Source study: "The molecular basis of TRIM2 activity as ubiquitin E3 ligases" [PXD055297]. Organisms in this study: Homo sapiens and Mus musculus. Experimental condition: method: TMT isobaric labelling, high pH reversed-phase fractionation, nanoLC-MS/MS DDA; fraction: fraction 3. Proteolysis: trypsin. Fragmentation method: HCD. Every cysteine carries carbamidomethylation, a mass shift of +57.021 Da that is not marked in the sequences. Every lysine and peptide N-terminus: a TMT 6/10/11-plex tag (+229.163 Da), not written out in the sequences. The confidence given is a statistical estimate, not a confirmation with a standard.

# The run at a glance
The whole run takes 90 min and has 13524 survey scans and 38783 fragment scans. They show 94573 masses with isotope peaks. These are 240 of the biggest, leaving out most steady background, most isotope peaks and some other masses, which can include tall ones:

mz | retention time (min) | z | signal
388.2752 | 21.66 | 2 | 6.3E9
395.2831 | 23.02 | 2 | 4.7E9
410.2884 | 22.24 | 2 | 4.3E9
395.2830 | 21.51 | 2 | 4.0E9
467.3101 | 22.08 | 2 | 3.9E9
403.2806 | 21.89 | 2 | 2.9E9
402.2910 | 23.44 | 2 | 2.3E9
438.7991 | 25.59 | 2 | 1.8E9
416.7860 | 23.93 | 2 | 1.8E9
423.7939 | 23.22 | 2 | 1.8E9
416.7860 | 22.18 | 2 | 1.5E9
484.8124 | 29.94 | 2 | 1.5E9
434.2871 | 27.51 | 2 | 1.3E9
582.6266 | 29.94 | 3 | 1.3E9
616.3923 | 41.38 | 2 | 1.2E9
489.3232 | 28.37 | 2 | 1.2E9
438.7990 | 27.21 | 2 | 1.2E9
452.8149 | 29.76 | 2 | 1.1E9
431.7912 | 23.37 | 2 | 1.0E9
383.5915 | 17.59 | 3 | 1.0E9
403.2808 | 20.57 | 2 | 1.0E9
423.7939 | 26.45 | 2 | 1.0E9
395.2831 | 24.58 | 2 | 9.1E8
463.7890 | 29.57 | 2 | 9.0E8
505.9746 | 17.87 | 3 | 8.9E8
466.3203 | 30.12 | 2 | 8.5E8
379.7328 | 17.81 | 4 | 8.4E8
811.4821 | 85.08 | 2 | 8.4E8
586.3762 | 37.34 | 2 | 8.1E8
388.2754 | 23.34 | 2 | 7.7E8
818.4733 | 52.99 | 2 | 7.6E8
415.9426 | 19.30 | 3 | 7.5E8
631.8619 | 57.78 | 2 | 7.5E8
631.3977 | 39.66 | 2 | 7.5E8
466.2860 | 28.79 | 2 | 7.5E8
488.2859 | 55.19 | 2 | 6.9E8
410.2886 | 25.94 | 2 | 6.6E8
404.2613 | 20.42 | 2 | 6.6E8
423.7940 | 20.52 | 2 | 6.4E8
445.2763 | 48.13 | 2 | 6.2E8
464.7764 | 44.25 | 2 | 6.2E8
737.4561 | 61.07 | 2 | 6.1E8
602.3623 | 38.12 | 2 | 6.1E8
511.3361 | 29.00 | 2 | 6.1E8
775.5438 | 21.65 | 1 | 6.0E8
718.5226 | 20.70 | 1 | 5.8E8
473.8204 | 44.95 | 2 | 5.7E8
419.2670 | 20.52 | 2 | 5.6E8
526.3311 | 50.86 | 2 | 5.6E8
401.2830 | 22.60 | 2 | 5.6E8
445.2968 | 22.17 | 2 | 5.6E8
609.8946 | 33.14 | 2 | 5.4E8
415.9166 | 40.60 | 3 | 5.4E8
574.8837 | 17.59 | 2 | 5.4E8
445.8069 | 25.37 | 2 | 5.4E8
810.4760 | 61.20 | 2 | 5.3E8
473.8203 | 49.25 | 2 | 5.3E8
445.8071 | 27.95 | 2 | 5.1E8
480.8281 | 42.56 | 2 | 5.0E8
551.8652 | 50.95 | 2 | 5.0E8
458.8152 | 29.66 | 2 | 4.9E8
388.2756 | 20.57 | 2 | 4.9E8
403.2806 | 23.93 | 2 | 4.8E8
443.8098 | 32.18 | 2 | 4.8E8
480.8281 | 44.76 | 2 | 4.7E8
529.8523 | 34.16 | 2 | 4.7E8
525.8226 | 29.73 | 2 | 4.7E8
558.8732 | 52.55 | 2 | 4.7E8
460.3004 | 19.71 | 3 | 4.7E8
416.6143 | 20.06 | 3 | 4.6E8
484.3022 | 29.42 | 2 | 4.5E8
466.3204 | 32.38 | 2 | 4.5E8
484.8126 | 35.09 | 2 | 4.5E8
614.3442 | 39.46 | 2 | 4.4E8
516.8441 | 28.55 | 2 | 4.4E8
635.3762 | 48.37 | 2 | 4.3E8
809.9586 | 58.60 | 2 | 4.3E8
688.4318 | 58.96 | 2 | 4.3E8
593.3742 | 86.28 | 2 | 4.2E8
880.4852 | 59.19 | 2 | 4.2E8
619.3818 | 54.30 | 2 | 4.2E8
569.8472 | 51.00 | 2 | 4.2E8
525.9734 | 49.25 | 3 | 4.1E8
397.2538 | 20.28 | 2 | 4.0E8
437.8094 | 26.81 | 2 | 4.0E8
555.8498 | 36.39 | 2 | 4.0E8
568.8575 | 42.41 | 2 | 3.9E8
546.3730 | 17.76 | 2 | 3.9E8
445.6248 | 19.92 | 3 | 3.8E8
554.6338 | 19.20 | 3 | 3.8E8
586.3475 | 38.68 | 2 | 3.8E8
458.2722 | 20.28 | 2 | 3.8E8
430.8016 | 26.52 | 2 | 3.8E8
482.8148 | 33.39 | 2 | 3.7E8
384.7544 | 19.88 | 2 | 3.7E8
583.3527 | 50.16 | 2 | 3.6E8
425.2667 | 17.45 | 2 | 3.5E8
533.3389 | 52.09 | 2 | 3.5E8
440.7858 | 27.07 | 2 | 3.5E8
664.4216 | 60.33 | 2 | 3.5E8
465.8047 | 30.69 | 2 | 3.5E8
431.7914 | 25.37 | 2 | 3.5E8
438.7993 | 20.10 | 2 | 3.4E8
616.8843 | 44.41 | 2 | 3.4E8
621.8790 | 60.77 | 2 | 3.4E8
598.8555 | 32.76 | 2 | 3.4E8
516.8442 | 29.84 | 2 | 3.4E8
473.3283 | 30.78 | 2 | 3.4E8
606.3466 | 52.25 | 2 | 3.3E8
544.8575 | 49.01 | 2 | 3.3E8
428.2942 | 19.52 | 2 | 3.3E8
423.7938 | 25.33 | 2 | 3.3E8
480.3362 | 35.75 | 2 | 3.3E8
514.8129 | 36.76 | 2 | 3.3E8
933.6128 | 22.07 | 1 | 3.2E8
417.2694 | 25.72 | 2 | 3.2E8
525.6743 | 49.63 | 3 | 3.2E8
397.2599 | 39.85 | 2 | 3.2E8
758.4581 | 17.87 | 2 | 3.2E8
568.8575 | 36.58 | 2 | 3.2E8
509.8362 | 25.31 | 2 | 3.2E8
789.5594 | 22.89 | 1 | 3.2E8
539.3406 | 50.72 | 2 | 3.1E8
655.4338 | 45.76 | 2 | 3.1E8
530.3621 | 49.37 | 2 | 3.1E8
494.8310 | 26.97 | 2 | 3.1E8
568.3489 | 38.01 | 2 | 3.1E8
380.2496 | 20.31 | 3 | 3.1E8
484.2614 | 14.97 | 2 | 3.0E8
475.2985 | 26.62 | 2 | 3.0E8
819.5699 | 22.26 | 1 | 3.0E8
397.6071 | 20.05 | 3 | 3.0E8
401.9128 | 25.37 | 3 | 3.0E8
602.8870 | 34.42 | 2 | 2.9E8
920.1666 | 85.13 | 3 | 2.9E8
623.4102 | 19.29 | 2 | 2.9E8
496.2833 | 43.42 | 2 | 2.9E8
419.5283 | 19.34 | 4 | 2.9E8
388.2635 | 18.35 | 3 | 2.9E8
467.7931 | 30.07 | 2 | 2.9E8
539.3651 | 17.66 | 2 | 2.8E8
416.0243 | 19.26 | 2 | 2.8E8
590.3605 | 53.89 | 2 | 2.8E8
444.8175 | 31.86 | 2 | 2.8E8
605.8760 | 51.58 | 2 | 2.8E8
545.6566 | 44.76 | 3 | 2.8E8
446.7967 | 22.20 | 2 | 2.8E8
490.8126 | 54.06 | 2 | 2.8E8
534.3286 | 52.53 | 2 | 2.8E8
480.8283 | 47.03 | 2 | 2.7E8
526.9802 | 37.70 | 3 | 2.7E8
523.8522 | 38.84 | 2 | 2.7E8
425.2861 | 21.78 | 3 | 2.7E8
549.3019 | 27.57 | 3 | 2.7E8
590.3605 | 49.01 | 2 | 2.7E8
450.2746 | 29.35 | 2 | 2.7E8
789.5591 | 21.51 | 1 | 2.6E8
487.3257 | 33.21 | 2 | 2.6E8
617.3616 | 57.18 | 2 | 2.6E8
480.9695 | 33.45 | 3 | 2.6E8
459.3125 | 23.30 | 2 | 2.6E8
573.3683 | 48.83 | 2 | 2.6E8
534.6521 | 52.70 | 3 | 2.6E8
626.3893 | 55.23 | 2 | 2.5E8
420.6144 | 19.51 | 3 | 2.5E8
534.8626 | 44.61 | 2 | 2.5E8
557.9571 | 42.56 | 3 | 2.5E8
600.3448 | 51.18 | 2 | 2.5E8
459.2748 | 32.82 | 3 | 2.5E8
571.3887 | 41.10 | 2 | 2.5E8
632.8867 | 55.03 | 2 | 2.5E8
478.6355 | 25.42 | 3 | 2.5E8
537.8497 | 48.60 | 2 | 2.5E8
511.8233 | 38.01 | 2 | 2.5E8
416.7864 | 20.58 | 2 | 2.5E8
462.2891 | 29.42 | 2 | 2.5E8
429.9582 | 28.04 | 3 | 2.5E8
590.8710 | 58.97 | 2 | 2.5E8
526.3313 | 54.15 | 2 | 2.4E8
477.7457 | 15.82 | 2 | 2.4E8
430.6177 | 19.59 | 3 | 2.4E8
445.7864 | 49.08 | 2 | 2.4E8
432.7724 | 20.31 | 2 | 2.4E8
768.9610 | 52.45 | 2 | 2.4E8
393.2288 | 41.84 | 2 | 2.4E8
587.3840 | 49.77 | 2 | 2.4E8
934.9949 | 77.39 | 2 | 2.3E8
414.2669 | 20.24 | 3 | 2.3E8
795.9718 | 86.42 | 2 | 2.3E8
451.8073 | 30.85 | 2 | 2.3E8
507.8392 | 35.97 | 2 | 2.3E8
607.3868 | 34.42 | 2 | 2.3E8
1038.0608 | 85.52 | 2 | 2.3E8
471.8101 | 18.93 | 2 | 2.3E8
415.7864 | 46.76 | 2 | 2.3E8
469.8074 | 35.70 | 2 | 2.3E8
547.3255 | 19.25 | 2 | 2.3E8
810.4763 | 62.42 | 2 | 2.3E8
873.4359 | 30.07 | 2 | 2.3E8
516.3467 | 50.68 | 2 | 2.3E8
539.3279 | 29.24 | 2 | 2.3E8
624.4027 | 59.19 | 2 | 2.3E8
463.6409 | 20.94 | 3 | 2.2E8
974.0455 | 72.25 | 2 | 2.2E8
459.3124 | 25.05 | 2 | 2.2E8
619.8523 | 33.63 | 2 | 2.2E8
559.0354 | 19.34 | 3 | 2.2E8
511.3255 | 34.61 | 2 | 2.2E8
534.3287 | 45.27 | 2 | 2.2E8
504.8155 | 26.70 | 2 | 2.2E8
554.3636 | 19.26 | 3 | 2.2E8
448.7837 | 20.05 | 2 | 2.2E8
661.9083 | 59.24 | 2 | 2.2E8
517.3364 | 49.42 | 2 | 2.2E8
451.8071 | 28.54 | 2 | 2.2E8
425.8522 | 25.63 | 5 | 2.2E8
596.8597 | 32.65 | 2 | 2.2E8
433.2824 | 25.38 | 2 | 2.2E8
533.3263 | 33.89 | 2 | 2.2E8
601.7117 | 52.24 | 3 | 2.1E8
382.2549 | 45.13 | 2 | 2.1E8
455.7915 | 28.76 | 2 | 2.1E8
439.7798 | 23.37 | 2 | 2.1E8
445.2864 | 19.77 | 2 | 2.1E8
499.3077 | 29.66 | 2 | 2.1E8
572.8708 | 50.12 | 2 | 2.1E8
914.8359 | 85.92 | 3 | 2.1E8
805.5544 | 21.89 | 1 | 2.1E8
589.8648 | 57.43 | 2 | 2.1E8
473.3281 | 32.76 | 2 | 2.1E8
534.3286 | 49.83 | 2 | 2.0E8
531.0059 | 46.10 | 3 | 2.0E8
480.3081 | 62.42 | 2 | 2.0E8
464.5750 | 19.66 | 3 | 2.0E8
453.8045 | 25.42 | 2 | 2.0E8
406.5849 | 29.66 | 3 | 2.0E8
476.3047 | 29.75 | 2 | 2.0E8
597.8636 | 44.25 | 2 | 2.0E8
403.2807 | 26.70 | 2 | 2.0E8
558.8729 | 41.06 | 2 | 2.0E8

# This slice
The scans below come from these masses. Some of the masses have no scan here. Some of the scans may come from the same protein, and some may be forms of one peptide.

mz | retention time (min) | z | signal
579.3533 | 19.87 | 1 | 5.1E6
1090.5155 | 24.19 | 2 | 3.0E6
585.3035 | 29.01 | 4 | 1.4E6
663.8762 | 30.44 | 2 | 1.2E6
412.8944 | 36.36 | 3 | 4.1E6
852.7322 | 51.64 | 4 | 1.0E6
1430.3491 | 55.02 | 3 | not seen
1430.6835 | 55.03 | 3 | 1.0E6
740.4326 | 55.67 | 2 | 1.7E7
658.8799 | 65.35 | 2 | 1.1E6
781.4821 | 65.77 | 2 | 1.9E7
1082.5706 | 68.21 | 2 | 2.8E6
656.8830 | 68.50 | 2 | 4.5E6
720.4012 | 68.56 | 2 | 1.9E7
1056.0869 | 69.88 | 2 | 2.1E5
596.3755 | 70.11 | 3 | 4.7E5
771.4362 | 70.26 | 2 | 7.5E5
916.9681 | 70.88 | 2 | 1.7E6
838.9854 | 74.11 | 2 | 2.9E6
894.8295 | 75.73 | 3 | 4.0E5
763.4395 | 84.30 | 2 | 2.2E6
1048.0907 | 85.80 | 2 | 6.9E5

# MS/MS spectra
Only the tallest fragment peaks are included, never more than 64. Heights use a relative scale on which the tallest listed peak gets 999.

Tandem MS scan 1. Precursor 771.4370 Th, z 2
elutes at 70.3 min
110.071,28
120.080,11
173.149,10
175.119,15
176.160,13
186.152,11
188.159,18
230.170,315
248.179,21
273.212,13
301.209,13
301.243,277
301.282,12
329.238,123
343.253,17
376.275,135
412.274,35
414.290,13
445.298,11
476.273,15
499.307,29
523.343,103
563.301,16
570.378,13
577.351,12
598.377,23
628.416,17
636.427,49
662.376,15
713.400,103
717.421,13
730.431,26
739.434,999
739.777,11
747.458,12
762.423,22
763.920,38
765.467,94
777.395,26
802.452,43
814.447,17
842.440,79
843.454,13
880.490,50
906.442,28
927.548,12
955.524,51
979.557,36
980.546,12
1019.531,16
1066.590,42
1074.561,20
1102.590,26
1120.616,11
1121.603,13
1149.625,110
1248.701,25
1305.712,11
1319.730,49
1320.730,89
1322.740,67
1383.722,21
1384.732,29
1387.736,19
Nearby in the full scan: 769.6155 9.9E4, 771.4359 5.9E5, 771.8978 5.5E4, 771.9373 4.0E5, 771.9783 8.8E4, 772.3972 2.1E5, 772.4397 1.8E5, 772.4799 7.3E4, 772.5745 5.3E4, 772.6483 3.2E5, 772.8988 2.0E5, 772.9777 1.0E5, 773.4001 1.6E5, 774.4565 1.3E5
Candidate: VM(ox)SVDEIFK
Posterior probability: 0.99
Peak labels: y1 (376.275), y2 (523.343), y3 (636.427), y4 (765.467), y5 (880.490), y6 (979.557), y7 (1066.590), b1 (329.238), b2 (476.273), b3 (563.301), b4 (662.376), b5 (777.395), b6 (906.442), b7 (1019.531), y4-H2O (747.458), y8-CH4SO (1149.625), b2-CH4SO (412.274), b3-CH4SO (499.307), b4-CH4SO (598.377), b5-CH4SO (713.400), b6-CH4SO (842.440), b7-CH4SO (955.524), b8-CH4SO (1102.590), a1 (301.243), precursor-CH4SO^2 (739.434), precursor-H2O^2 (762.423), imm(F) (120.080), cleaved tag (230.170)

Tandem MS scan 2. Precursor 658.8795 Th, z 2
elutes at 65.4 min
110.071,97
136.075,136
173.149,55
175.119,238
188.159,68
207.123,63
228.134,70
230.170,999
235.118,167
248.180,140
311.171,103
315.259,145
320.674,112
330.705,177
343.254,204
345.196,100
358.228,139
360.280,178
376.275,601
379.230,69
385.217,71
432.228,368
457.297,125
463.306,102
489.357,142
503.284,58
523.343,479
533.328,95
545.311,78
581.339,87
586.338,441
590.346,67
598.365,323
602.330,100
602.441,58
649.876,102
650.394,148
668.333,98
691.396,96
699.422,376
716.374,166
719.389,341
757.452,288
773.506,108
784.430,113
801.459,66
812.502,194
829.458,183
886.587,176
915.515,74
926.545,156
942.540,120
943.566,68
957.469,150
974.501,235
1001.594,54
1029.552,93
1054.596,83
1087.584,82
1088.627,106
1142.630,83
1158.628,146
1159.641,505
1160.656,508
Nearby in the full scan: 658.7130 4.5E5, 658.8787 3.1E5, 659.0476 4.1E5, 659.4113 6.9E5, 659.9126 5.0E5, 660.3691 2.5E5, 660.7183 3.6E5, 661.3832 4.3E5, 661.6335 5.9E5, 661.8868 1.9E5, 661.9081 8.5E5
Candidate: LW(kyn)GEPVNLR
Posterior probability: 0.90
Peak labels: y1 (175.119), y5 (598.365), y7 (784.430), y8 (974.501), b1 (343.254), b2 (533.328), b3 (590.346), b4 (719.389), b6 (915.515), b7 (1029.552), b8 (1142.630), y3-NH3 (385.217), y5-NH3 (581.339), y8-NH3 (957.469), a1 (315.259), a4 (691.396), precursor-H2O^2 (649.876), PVN internal (311.171), cleaved tag (230.170)

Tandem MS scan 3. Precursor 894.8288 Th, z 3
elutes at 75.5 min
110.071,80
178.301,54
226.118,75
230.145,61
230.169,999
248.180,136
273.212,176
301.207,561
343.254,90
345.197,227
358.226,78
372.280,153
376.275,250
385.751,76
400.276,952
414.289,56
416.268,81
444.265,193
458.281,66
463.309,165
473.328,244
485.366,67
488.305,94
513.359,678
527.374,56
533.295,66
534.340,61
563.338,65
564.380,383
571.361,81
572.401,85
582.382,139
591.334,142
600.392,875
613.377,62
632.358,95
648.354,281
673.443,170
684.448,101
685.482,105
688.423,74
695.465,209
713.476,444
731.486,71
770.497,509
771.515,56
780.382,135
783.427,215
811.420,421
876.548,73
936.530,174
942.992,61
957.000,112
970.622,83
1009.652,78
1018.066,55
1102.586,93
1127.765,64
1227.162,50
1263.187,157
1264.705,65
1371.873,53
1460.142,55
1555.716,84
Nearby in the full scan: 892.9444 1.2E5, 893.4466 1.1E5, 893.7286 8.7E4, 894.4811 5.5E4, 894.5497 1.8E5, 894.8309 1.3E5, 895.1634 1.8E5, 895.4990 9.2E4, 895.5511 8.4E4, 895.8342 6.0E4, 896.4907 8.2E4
Candidate: DVFGYPQQFEDKPPLSK
Posterior probability: 0.99
Peak labels: y1 (376.275), y2 (463.309), y4 (673.443), y5 (770.497), y5^2 (385.751), y6^2 (564.380), y12^2 (936.530), y13^2 (1018.066), b1 (345.197), b2 (444.265), b3 (591.334), b4 (648.354), b5 (811.420), b11 (1555.716), b12^2 (957.000), y7-NH3^2 (613.377), a2 (416.268), a3 (563.338), a5 (783.427), cleaved tag (230.169)

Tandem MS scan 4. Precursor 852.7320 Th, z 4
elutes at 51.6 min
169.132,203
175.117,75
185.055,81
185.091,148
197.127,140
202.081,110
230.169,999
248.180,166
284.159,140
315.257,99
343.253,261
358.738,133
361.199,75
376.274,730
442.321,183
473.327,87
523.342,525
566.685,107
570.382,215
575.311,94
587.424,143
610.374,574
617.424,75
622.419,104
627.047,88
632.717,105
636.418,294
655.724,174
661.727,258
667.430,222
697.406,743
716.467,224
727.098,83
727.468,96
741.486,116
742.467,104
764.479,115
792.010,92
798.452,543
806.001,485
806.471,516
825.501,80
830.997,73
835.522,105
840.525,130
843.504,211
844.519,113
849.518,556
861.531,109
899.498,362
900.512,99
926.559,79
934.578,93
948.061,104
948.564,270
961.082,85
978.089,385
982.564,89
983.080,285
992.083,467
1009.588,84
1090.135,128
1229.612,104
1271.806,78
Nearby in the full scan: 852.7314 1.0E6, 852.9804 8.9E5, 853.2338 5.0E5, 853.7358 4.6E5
Candidate: KEPTKPLESPTSPVSNETTSSFK
Posterior probability: 0.99
Peak labels: y1 (376.274), y2 (523.342), y3 (610.374), y4 (697.406), y5 (798.452), y6 (899.498), y9 (1229.612), b1 (587.424), b2 (716.467), b2^2 (358.738), b5 (1271.806), b5^2 (636.418), b7^2 (741.486), b8^2 (806.001), b9^2 (849.518), b9^3 (566.685), b11^2 (948.564), b11^3 (632.717), b12^2 (992.083), b12^3 (661.727), b14^2 (1090.135), b14^3 (727.098), b9-H2O^2 (840.525), b12-H2O^2 (983.080), PV-CO internal (169.132), SP internal (185.091), PV internal (197.127), SN internal (202.081), SPV internal (284.159), cleaved tag (230.169)

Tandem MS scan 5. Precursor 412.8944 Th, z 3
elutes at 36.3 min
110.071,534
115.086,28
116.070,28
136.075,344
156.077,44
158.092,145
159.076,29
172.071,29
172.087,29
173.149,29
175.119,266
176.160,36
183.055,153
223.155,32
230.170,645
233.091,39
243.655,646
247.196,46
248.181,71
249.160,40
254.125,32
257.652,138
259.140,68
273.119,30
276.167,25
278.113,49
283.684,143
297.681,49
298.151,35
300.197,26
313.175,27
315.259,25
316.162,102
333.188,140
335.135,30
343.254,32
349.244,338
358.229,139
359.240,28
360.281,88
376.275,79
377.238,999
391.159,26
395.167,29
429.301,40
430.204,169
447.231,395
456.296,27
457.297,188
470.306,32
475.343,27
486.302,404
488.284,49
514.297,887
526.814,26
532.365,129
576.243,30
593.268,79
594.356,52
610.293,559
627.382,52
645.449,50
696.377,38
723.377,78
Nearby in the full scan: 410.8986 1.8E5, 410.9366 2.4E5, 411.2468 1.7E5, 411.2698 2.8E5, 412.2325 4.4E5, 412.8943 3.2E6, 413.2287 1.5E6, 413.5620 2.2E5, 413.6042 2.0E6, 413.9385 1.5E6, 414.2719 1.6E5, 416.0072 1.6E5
Candidate: FHIYNGTR
Posterior probability: 0.99
Peak labels: y1 (175.119), y2 (276.167), y3 (333.188), y4 (447.231), y5 (610.293), y6 (723.377), b1 (377.238), b2 (514.297), b2^2 (257.652), b3 (627.382), y1-NH3 (158.092), y2-NH3 (259.140), y3-NH3 (316.162), y4-NH3 (430.204), y5-NH3 (593.268), a1 (349.244), a2 (486.302), GT internal (159.076), NG internal (172.071), NGT internal (273.119), YN internal (278.113), YNG internal (335.135), imm(H) (110.071), imm(Y) (136.075), cleaved tag (230.170)

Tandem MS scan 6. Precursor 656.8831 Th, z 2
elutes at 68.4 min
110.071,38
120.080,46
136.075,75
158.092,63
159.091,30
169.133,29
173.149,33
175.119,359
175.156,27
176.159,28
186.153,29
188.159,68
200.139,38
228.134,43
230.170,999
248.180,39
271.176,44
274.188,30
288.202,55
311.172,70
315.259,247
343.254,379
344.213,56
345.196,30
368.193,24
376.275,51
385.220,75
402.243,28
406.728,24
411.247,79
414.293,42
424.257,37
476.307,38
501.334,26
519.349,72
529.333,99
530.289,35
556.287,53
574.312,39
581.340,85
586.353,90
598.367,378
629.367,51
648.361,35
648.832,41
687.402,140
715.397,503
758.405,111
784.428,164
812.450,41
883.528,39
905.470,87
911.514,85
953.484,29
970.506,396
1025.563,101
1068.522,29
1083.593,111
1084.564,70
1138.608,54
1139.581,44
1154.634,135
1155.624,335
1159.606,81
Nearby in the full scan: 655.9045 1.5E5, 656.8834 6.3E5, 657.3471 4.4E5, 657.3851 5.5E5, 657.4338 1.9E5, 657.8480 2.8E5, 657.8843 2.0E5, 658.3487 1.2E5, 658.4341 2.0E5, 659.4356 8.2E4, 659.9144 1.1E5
Compared with scan 2, this peptide measures about 3.99 Da lighter. Recurring here: scan 2's b1, y1, y5 and y7. Shifted by that mass: that scan's b2 to 529.333, b3 to 586.353, b4 to 715.397, b6 to 911.514, b7 to 1025.563.
Candidate: LWGEPVNLR
Posterior probability: 0.99
Peak labels: y1 (175.119), y2 (288.202), y3 (402.243), y5 (598.367), y7 (784.428), y8 (970.506), b1 (343.254), b2 (529.333), b3 (586.353), b4 (715.397), b5 (812.450), b6 (911.514), b7 (1025.563), y1-NH3 (158.092), y2-NH3 (271.176), y3-NH3 (385.220), y5-NH3 (581.340), y8-NH3 (953.484), a1 (315.259), a2 (501.334), a4 (687.402), a6 (883.528), precursor-NH3^2 (648.361), NL-CO internal (200.139), NL internal (228.134), PVN internal (311.172), PVNL internal (424.257), imm(W) (159.091), cleaved tag (230.170)

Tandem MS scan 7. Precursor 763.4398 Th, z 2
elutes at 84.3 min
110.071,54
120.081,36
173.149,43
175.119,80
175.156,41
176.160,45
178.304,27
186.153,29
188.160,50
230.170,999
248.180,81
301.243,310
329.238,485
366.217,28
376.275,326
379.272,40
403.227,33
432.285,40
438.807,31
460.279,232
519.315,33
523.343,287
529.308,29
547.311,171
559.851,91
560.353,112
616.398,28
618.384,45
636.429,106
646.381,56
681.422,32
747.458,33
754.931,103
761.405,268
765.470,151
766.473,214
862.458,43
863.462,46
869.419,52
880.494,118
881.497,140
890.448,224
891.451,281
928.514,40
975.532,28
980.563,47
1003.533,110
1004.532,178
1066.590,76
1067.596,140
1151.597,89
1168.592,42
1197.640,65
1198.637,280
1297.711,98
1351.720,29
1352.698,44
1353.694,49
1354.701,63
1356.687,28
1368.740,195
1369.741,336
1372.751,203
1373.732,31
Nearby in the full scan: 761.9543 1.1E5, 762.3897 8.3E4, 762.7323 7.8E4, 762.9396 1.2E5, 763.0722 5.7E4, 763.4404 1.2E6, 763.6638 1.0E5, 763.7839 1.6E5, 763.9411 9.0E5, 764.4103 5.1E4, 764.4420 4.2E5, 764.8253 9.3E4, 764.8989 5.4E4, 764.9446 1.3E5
Compared with scan 1, the neutral mass is about 15.99 Da lighter. Shared peaks include that scan's b1, y1, y2, y3, y4, y5 and y7. Moved by the same mass: scan 1's b2 to 460.279, b3 to 547.311, b4 to 646.381, b5 to 761.405, b6 to 890.448.
Candidate: VMSVDEIFK
Posterior probability: 0.99
Peak labels: y1 (376.275), y2 (523.343), y3 (636.429), y4 (765.470), y5 (880.494), y7 (1066.590), y8 (1197.640), b1 (329.238), b2 (460.279), b3 (547.311), b4 (646.381), b5 (761.405), b6 (890.448), b7 (1003.533), y4-H2O (747.458), a1 (301.243), a2 (432.285), a3 (519.315), a4 (618.384), a6 (862.458), a7 (975.532), precursor-NH3^2 (754.931), imm(F) (120.081), cleaved tag (230.170), a6 iso1 (863.462)

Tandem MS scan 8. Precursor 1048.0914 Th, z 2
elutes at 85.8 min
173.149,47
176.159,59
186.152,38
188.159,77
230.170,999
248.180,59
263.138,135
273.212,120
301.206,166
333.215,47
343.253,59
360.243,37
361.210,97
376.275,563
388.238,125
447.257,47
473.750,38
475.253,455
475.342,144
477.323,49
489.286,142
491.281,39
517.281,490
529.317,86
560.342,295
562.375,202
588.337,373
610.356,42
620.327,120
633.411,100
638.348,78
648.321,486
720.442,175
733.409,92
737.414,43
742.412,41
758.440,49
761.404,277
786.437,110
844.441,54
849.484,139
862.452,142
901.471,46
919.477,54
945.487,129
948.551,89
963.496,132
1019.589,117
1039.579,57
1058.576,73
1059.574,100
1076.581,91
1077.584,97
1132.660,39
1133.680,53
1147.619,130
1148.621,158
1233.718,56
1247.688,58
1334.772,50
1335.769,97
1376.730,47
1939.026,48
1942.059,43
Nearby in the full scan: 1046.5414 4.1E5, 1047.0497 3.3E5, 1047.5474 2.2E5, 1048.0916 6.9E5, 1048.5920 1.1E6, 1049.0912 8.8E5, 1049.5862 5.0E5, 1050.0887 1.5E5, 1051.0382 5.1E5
Candidate: ASEMITTLAVESASVK
Posterior probability: 0.99
Peak labels: y1 (376.275), y2 (475.342), y3 (562.375), y4 (633.411), y5 (720.442), y6 (849.484), y7 (948.551), y8 (1019.589), y10 (1233.718), y11 (1334.772), b1 (301.206), b2 (388.238), b3 (517.281), b4 (648.321), b5 (761.404), b6 (862.452), b7 (963.496), b8 (1076.581), b9 (1147.619), b6-H2O (844.441), b7-H2O (945.487), b8-H2O (1058.576), a1 (273.212), a2 (360.243), a3 (489.286), a4 (620.327), a5 (733.409), precursor-NH3^2 (1039.579), cleaved tag (230.170), b8 iso1 (1077.584), b9 iso1 (1148.621)

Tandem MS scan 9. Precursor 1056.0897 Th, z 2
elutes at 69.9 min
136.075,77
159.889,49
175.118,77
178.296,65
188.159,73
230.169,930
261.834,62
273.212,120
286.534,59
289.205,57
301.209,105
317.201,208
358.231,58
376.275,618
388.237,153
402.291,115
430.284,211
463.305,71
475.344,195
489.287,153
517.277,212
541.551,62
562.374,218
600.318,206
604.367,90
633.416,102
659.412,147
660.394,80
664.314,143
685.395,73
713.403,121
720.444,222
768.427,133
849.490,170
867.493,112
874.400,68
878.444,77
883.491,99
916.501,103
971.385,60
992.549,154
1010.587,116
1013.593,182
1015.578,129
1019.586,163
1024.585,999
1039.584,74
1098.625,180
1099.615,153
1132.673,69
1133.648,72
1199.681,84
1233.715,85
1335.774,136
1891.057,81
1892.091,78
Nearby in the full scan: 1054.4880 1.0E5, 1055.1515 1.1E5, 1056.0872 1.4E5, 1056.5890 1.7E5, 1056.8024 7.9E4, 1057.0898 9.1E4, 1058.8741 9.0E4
Relative to scan 8, the neutral mass is about 16.00 Da heavier. Recurring here: scan 8's y1, y2, y3, y4, y5, y6, y8 and y10. Shifted by that mass: scan 8's b4 to 664.314, b6 to 878.444.
Candidate: ASEM(ox)ITTLAVESASVK
Posterior probability: 0.99
Peak labels: y1 (376.275), y2 (475.344), y3 (562.374), y4 (633.416), y5 (720.444), y6 (849.490), y8 (1019.586), y9 (1132.673), y10 (1233.715), b1 (301.209), b2 (388.237), b3 (517.277), b4 (664.314), b6 (878.444), b4-CH4SO (600.318), b5-CH4SO (713.403), b9-CH4SO (1099.615), a1 (273.212), a3 (489.287), cleaved tag (230.169)

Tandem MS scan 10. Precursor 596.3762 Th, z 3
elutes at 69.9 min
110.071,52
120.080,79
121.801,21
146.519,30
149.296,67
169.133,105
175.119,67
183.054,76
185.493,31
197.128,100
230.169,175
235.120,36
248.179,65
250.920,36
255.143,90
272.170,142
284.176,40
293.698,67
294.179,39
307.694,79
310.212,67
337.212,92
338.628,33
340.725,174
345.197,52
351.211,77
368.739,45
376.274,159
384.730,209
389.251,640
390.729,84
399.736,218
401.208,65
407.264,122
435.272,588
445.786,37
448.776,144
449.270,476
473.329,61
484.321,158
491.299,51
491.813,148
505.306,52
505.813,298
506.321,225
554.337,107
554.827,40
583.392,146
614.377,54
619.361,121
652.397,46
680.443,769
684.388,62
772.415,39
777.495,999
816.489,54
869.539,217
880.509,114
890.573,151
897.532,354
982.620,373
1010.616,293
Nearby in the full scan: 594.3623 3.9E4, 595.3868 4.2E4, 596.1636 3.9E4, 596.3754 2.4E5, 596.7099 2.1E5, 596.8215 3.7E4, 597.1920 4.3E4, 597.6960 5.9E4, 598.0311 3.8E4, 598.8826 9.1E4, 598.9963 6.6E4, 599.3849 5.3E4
Candidate: RVESPVLPPVLVPR
Posterior probability: 0.99
Peak labels: y1 (175.119), y2 (272.170), y4 (484.321), y5 (583.392), y6 (680.443), y6^2 (340.725), y7 (777.495), y7^2 (389.251), y8 (890.573), b3 (614.377), b3^2 (307.694), b4^2 (351.211), b5^2 (399.736), b6 (897.532), b6^2 (449.270), b7 (1010.616), b7^2 (505.813), b8^2 (554.337), b10^2 (652.397), y2-NH3 (255.143), b4-NH3 (684.388), b5-H2O^2 (390.729), b6-NH3 (880.509), a6 (869.539), a7 (982.620), PV-CO internal (169.133), PV internal (197.128), PPV internal (294.179), PVL internal (310.212), PVLP internal (407.264), cleaved tag (230.169)

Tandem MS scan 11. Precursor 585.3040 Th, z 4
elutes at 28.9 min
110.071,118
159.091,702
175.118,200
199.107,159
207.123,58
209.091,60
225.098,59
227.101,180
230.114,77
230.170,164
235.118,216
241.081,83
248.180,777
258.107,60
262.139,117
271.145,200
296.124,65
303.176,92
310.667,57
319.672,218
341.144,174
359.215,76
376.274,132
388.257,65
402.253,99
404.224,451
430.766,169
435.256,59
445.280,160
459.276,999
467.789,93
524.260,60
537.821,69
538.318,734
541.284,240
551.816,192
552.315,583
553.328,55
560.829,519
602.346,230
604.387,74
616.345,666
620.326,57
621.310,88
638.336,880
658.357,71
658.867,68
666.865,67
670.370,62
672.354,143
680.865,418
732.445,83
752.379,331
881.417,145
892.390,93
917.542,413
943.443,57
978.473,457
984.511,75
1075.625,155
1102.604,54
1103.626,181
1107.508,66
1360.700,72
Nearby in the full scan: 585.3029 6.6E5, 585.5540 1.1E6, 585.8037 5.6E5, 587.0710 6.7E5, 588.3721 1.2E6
Candidate: unknown

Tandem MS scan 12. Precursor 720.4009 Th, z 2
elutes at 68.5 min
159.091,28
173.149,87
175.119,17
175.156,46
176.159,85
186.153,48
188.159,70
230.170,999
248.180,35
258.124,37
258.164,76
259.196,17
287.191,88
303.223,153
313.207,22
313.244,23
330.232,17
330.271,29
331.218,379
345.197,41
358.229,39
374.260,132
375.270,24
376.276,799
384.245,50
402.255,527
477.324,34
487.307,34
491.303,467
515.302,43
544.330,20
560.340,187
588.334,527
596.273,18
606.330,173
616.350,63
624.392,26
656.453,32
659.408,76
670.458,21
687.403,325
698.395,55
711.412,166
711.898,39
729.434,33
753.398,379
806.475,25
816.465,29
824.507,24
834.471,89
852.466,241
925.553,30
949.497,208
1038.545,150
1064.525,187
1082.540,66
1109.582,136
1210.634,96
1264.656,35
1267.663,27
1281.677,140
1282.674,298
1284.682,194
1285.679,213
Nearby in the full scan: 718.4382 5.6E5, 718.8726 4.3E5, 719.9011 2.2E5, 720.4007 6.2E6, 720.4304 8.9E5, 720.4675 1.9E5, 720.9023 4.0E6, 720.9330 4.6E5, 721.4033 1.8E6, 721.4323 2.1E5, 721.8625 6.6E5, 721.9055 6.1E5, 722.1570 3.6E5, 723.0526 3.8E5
Candidate: TAWVFDDK
Posterior probability: 0.99
Peak labels: y1 (376.276), y2 (491.303), y3 (606.330), y4 (753.398), y5 (852.466), y6 (1038.545), y7 (1109.582), b1 (331.218), b2 (402.255), b3 (588.334), b4 (687.403), b5 (834.471), b6 (949.497), b7 (1064.525), b2-H2O (384.245), b5-H2O (816.465), a1 (303.223), a2 (374.260), a3 (560.340), a4 (659.408), a5 (806.475), AW internal (258.124), imm(W) (159.091), cleaved tag (230.170)

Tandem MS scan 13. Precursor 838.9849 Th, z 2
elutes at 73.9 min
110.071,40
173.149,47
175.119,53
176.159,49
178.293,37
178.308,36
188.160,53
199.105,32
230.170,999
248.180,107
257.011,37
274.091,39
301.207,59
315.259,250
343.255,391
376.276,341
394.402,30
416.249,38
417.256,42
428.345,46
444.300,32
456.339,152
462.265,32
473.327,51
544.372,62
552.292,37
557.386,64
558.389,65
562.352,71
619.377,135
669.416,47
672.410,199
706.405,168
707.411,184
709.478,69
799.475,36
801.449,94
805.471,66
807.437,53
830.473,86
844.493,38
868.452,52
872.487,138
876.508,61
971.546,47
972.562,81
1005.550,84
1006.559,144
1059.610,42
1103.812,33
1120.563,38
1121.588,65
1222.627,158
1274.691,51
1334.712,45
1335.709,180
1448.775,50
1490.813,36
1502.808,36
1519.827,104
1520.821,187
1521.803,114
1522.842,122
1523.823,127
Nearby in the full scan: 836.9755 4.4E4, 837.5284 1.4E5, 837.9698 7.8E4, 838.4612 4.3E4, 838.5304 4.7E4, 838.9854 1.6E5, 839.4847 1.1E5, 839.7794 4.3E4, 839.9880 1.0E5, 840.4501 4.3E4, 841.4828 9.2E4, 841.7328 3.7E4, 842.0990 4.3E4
Candidate: ILTDEAVSGWK
Posterior probability: 0.99
Peak labels: y1 (376.276), y2 (562.352), y3 (619.377), y4 (706.405), y5 (805.471), y6 (876.508), y7 (1005.550), y8 (1120.563), y10 (1334.712), b1 (343.255), b2 (456.339), b3 (557.386), b4 (672.410), b5 (801.449), b6 (872.487), b7 (971.546), a1 (315.259), a2 (428.345), a6 (844.493), precursor-NH3^2 (830.473), cleaved tag (230.170)

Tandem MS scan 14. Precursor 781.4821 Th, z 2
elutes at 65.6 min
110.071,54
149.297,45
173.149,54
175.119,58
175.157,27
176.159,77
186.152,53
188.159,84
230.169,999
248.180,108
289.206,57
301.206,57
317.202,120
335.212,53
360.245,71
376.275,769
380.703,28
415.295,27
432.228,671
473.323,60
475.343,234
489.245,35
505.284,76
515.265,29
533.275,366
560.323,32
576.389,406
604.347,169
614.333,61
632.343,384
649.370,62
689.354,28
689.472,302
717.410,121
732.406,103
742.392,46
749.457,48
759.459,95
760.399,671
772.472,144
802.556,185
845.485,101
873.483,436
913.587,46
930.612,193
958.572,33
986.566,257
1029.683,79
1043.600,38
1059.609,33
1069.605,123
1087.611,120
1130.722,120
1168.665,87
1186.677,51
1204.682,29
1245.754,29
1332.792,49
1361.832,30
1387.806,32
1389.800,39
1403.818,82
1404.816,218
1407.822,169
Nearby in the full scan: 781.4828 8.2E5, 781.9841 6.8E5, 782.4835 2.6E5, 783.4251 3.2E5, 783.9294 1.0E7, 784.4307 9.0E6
Candidate: SDTVQLLTVK
Posterior probability: 0.99
Peak labels: y1 (376.275), y2 (475.343), y3 (576.389), y4 (689.472), y5 (802.556), y6 (930.612), y7 (1029.683), y8 (1130.722), y9 (1245.754), b1 (317.202), b2 (432.228), b3 (533.275), b4 (632.343), b5 (760.399), b6 (873.483), b7 (986.566), b8 (1087.611), b9 (1186.677), y6-NH3 (913.587), b3-H2O (515.265), b4-H2O (614.333), b5-H2O (742.392), b8-H2O (1069.605), b9-H2O (1168.665), a1 (289.206), a3 (505.284), a4 (604.347), a5 (732.406), a6 (845.485), a7 (958.572), precursor-H2O^2 (772.472), cleaved tag (230.169)

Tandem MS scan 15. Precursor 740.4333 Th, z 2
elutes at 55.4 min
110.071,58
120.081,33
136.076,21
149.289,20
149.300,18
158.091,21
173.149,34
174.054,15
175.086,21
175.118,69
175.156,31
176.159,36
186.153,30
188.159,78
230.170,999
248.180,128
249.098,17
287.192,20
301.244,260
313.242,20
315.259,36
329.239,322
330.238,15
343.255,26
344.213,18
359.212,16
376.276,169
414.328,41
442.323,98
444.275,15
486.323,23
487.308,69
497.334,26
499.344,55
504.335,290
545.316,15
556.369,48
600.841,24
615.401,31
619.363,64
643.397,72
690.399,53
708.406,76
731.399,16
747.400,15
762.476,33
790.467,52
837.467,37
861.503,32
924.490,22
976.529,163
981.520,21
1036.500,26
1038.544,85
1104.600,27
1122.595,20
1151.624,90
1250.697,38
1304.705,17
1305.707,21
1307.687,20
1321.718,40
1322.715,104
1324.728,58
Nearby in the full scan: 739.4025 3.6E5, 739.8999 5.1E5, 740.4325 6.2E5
Candidate: VLGGSFADQK
Posterior probability: 0.99
Peak labels: y1 (376.276), y2 (504.335), y3 (619.363), y4 (690.399), y5 (837.467), y7 (981.520), y8 (1038.544), y9 (1151.624), b1 (329.239), b2 (442.323), b3 (499.344), b4 (556.369), b5 (643.397), b6 (790.467), b7 (861.503), b8 (976.529), y2-H2O (486.323), y2-NH3 (487.308), a1 (301.244), a2 (414.328), a5 (615.401), a6 (762.476), imm(F) (120.081), cleaved tag (230.170)

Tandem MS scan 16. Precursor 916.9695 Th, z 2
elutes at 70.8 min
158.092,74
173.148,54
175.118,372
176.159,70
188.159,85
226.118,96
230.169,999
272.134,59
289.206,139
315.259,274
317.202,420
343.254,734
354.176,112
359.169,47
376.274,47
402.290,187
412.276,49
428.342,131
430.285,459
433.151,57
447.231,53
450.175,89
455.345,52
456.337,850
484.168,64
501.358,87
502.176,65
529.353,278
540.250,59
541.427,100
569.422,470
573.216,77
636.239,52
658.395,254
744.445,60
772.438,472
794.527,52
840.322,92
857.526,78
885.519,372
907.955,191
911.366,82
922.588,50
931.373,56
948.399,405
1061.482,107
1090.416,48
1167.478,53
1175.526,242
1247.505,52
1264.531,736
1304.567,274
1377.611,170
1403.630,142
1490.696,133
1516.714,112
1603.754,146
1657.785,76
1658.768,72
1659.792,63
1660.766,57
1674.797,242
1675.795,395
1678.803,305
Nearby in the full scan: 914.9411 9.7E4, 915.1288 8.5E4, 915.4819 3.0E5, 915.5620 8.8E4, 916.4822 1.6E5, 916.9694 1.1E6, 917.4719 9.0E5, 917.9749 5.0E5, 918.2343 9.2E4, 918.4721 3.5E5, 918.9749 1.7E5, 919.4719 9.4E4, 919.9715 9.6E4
Candidate: LLLPQQAGFGECDR
Posterior probability: 0.90
Peak labels: y1 (175.118), y3 (450.175), y5 (636.239), y7 (840.322), y8 (911.366), y10 (1167.478), y11 (1264.531), y12 (1377.611), y13 (1490.696), b1 (343.254), b2 (456.337), b3 (569.422), b5 (794.527), b6 (922.588), y1-NH3 (158.092), y2-H2O (272.134), y3-NH3 (433.151), y11-NH3 (1247.505), a1 (315.259), a2 (428.342), a3 (541.427), PQQ internal (354.176), cleaved tag (230.169)

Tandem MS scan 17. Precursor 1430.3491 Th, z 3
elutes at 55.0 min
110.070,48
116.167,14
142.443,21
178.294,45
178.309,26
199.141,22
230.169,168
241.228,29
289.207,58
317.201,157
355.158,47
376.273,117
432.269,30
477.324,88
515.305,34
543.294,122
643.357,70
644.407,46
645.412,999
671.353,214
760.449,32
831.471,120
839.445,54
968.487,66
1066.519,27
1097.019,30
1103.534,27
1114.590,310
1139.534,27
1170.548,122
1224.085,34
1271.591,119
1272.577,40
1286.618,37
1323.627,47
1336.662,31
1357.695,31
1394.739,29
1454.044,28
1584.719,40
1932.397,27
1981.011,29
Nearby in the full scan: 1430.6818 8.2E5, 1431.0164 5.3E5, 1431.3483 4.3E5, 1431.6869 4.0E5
Candidate: SPEQPAESDTPSELELSGHGPAAEASGAAGDPADADPATK
Posterior probability: 0.90
Peak labels: y1 (376.273), y2 (477.324), y4 (645.412), y5 (760.449), y6 (831.471), y9 (1114.590), y11 (1286.618), y12 (1357.695), y22^2 (1103.534), b1 (317.201), b3 (543.294), b4 (671.353), b6 (839.445), b7 (968.487), b9 (1170.548), b10 (1271.591), b13 (1584.719), b20^2 (1139.534), b24^2 (1323.627), a1 (289.207), a3 (515.305), a4 (643.357), PEQ internal (355.158), imm(H) (110.070), cleaved tag (230.169)

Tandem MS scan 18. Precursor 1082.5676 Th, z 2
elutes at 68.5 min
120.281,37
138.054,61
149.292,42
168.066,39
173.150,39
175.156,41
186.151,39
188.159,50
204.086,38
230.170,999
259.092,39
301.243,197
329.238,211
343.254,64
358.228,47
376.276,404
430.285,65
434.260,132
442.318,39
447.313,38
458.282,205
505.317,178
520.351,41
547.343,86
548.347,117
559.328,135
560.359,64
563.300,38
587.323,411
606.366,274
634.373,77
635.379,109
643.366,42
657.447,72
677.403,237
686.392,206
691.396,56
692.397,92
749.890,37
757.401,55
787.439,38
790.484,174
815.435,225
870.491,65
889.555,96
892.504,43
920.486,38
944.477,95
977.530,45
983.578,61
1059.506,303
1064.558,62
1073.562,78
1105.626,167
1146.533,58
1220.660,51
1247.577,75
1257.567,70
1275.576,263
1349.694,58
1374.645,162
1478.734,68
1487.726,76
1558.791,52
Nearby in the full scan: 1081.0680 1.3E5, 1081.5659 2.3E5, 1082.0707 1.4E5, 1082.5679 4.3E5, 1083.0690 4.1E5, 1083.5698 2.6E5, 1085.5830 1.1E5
Candidate: VEEVEEDSEVLATEK
Posterior probability: 0.99
Peak labels: y1 (376.276), y2 (505.317), y3 (606.366), y4 (677.403), y5 (790.484), y6 (889.555), y8 (1105.626), y9 (1220.660), y10 (1349.694), y11 (1478.734), b1 (329.238), b2 (458.282), b3 (587.323), b4 (686.392), b5 (815.435), b6 (944.477), b7 (1059.506), b8 (1146.533), b9 (1275.576), b10 (1374.645), b11 (1487.726), b9-H2O (1257.567), a1 (301.243), a2 (430.285), a3 (559.328), a5 (787.439), a9 (1247.577), precursor-H2O^2 (1073.562), EE internal (259.092), cleaved tag (230.170)

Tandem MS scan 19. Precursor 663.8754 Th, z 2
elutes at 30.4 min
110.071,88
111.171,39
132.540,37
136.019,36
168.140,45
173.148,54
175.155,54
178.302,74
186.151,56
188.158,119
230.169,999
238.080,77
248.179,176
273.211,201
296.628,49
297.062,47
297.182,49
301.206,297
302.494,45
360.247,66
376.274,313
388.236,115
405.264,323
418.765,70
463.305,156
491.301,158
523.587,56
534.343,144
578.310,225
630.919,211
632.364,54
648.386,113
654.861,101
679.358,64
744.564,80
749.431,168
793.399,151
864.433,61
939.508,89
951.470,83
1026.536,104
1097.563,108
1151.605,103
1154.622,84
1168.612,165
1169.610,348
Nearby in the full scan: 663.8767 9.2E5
Candidate: ASW(kyn)TNASK
Posterior probability: 0.90
Peak labels: y1 (376.274), y2 (463.305), y3 (534.343), y4 (648.386), y5 (749.431), y6 (939.508), y7 (1026.536), b1 (301.206), b2 (388.236), b3 (578.310), b4 (679.358), b5 (793.399), b6 (864.433), b7 (951.470), a1 (273.211), precursor-H2O^2 (654.861), cleaved tag (230.169)

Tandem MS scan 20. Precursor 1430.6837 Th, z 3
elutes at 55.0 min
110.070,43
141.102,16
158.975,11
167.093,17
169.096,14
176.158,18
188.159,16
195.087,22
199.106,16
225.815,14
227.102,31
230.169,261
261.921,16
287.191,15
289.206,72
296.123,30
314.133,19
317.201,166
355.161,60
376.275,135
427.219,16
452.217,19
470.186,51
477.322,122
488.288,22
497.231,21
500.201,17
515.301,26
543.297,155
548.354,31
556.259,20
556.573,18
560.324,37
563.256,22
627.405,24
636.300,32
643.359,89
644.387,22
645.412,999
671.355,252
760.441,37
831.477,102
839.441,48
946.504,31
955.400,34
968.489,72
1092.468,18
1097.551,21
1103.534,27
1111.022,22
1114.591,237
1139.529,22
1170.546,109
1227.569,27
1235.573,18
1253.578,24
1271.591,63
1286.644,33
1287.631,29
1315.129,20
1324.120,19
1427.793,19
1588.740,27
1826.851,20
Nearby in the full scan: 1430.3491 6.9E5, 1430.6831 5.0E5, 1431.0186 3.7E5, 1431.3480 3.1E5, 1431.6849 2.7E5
Candidate: SPEQPAESDTPSELELSGHGPAAEASGAAGDPADADPATK at M+1
Posterior probability: 0.99
Peak labels: y1 (376.275), y2 (477.322), y3 (548.354), y4 (645.412), y5 (760.441), y6 (831.477), y7 (946.504), y9 (1114.591), y11 (1286.644), y22^2 (1103.534), b1 (317.201), b3 (543.297), b4 (671.355), b6 (839.441), b7 (968.489), b9 (1170.546), b10 (1271.591), b15 (1826.851), b19^2 (1111.022), b20^2 (1139.529), y4-H2O (627.405), y9-NH3 (1097.551), y26-H2O^2 (1287.631), b10-H2O (1253.578), a1 (289.206), a3 (515.301), a4 (643.359), PA-CO internal (141.102), GH-CO internal (167.093), PA internal (169.096), GH internal (195.087), TP internal (199.106), PE internal (227.102), DTP-H2O internal (296.123), DTP internal (314.133), PEQ internal (355.161), PSEL internal (427.219), PADAD internal (470.186), PAESD internal (500.201), PSELE internal (556.259), imm(H) (110.070), cleaved tag (230.169)

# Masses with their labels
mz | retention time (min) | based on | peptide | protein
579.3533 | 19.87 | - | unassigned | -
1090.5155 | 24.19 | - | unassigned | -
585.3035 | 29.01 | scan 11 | unassigned | -
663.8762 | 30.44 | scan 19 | ASW(kyn)TNASK | Usp9x (or a close relative)
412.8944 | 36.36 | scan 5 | FHIYNGTR | Usp9x (or a close relative)
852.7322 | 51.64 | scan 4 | KEPTKPLESPTSPVSNETTSSFK | Akap12
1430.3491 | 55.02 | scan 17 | SPEQPAESDTPSELELSGHGPAAEASGAAGDPADADPATK | Akap12
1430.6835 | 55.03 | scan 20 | SPEQPAESDTPSELELSGHGPAAEASGAAGDPADADPATK at M+1 | Akap12
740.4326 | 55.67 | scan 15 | VLGGSFADQK | Usp9x (or a close relative)
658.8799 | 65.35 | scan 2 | LW(kyn)GEPVNLR | Usp9x (or a close relative)
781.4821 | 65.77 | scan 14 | SDTVQLLTVK | Akap12
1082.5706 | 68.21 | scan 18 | VEEVEEDSEVLATEK | Akap12
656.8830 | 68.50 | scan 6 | LWGEPVNLR | Usp9x (or a close relative)
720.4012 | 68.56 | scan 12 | TAWVFDDK | Eif2s1
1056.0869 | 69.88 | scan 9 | ASEM(ox)ITTLAVESASVK | Akap12
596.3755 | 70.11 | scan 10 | RVESPVLPPVLVPR | Smad5 (or a close relative)
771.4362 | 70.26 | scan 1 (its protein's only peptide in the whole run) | VM(ox)SVDEIFK | Uhrf2 (rests on one peptide)
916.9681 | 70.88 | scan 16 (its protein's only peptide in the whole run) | LLLPQQAGFGECDR | Endod1 (rests on one peptide)
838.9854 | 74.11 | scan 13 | ILTDEAVSGWK | Usp9x
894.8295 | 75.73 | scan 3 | DVFGYPQQFEDKPPLSK | Usp9x
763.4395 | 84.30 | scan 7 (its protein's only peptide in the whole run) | VMSVDEIFK | Uhrf2 (rests on one peptide)
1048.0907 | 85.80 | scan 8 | ASEMITTLAVESASVK | Akap12

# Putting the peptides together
- Scans 2, 3, 5, 6, 13, 15 and 19: 6 peptides of Ubiquitin carboxyl-terminal hydrolase 9X (Usp9x, P70398). These scans cover residues 131-141, 184-191, 474-481, 1616-1632, 1673-1681 and 1713-1722 of its 2559 residues. 4 of the peptides could also come from a close relative.
- Scans 4, 8, 9, 14, 17, 18 and 20: 5 peptides of A-kinase anchor protein 12 (Akap12, Q9WTQ5). These scans cover residues 11-50, 175-184, 262-284, 1052-1066 and 1589-1604 of its 1684 residues.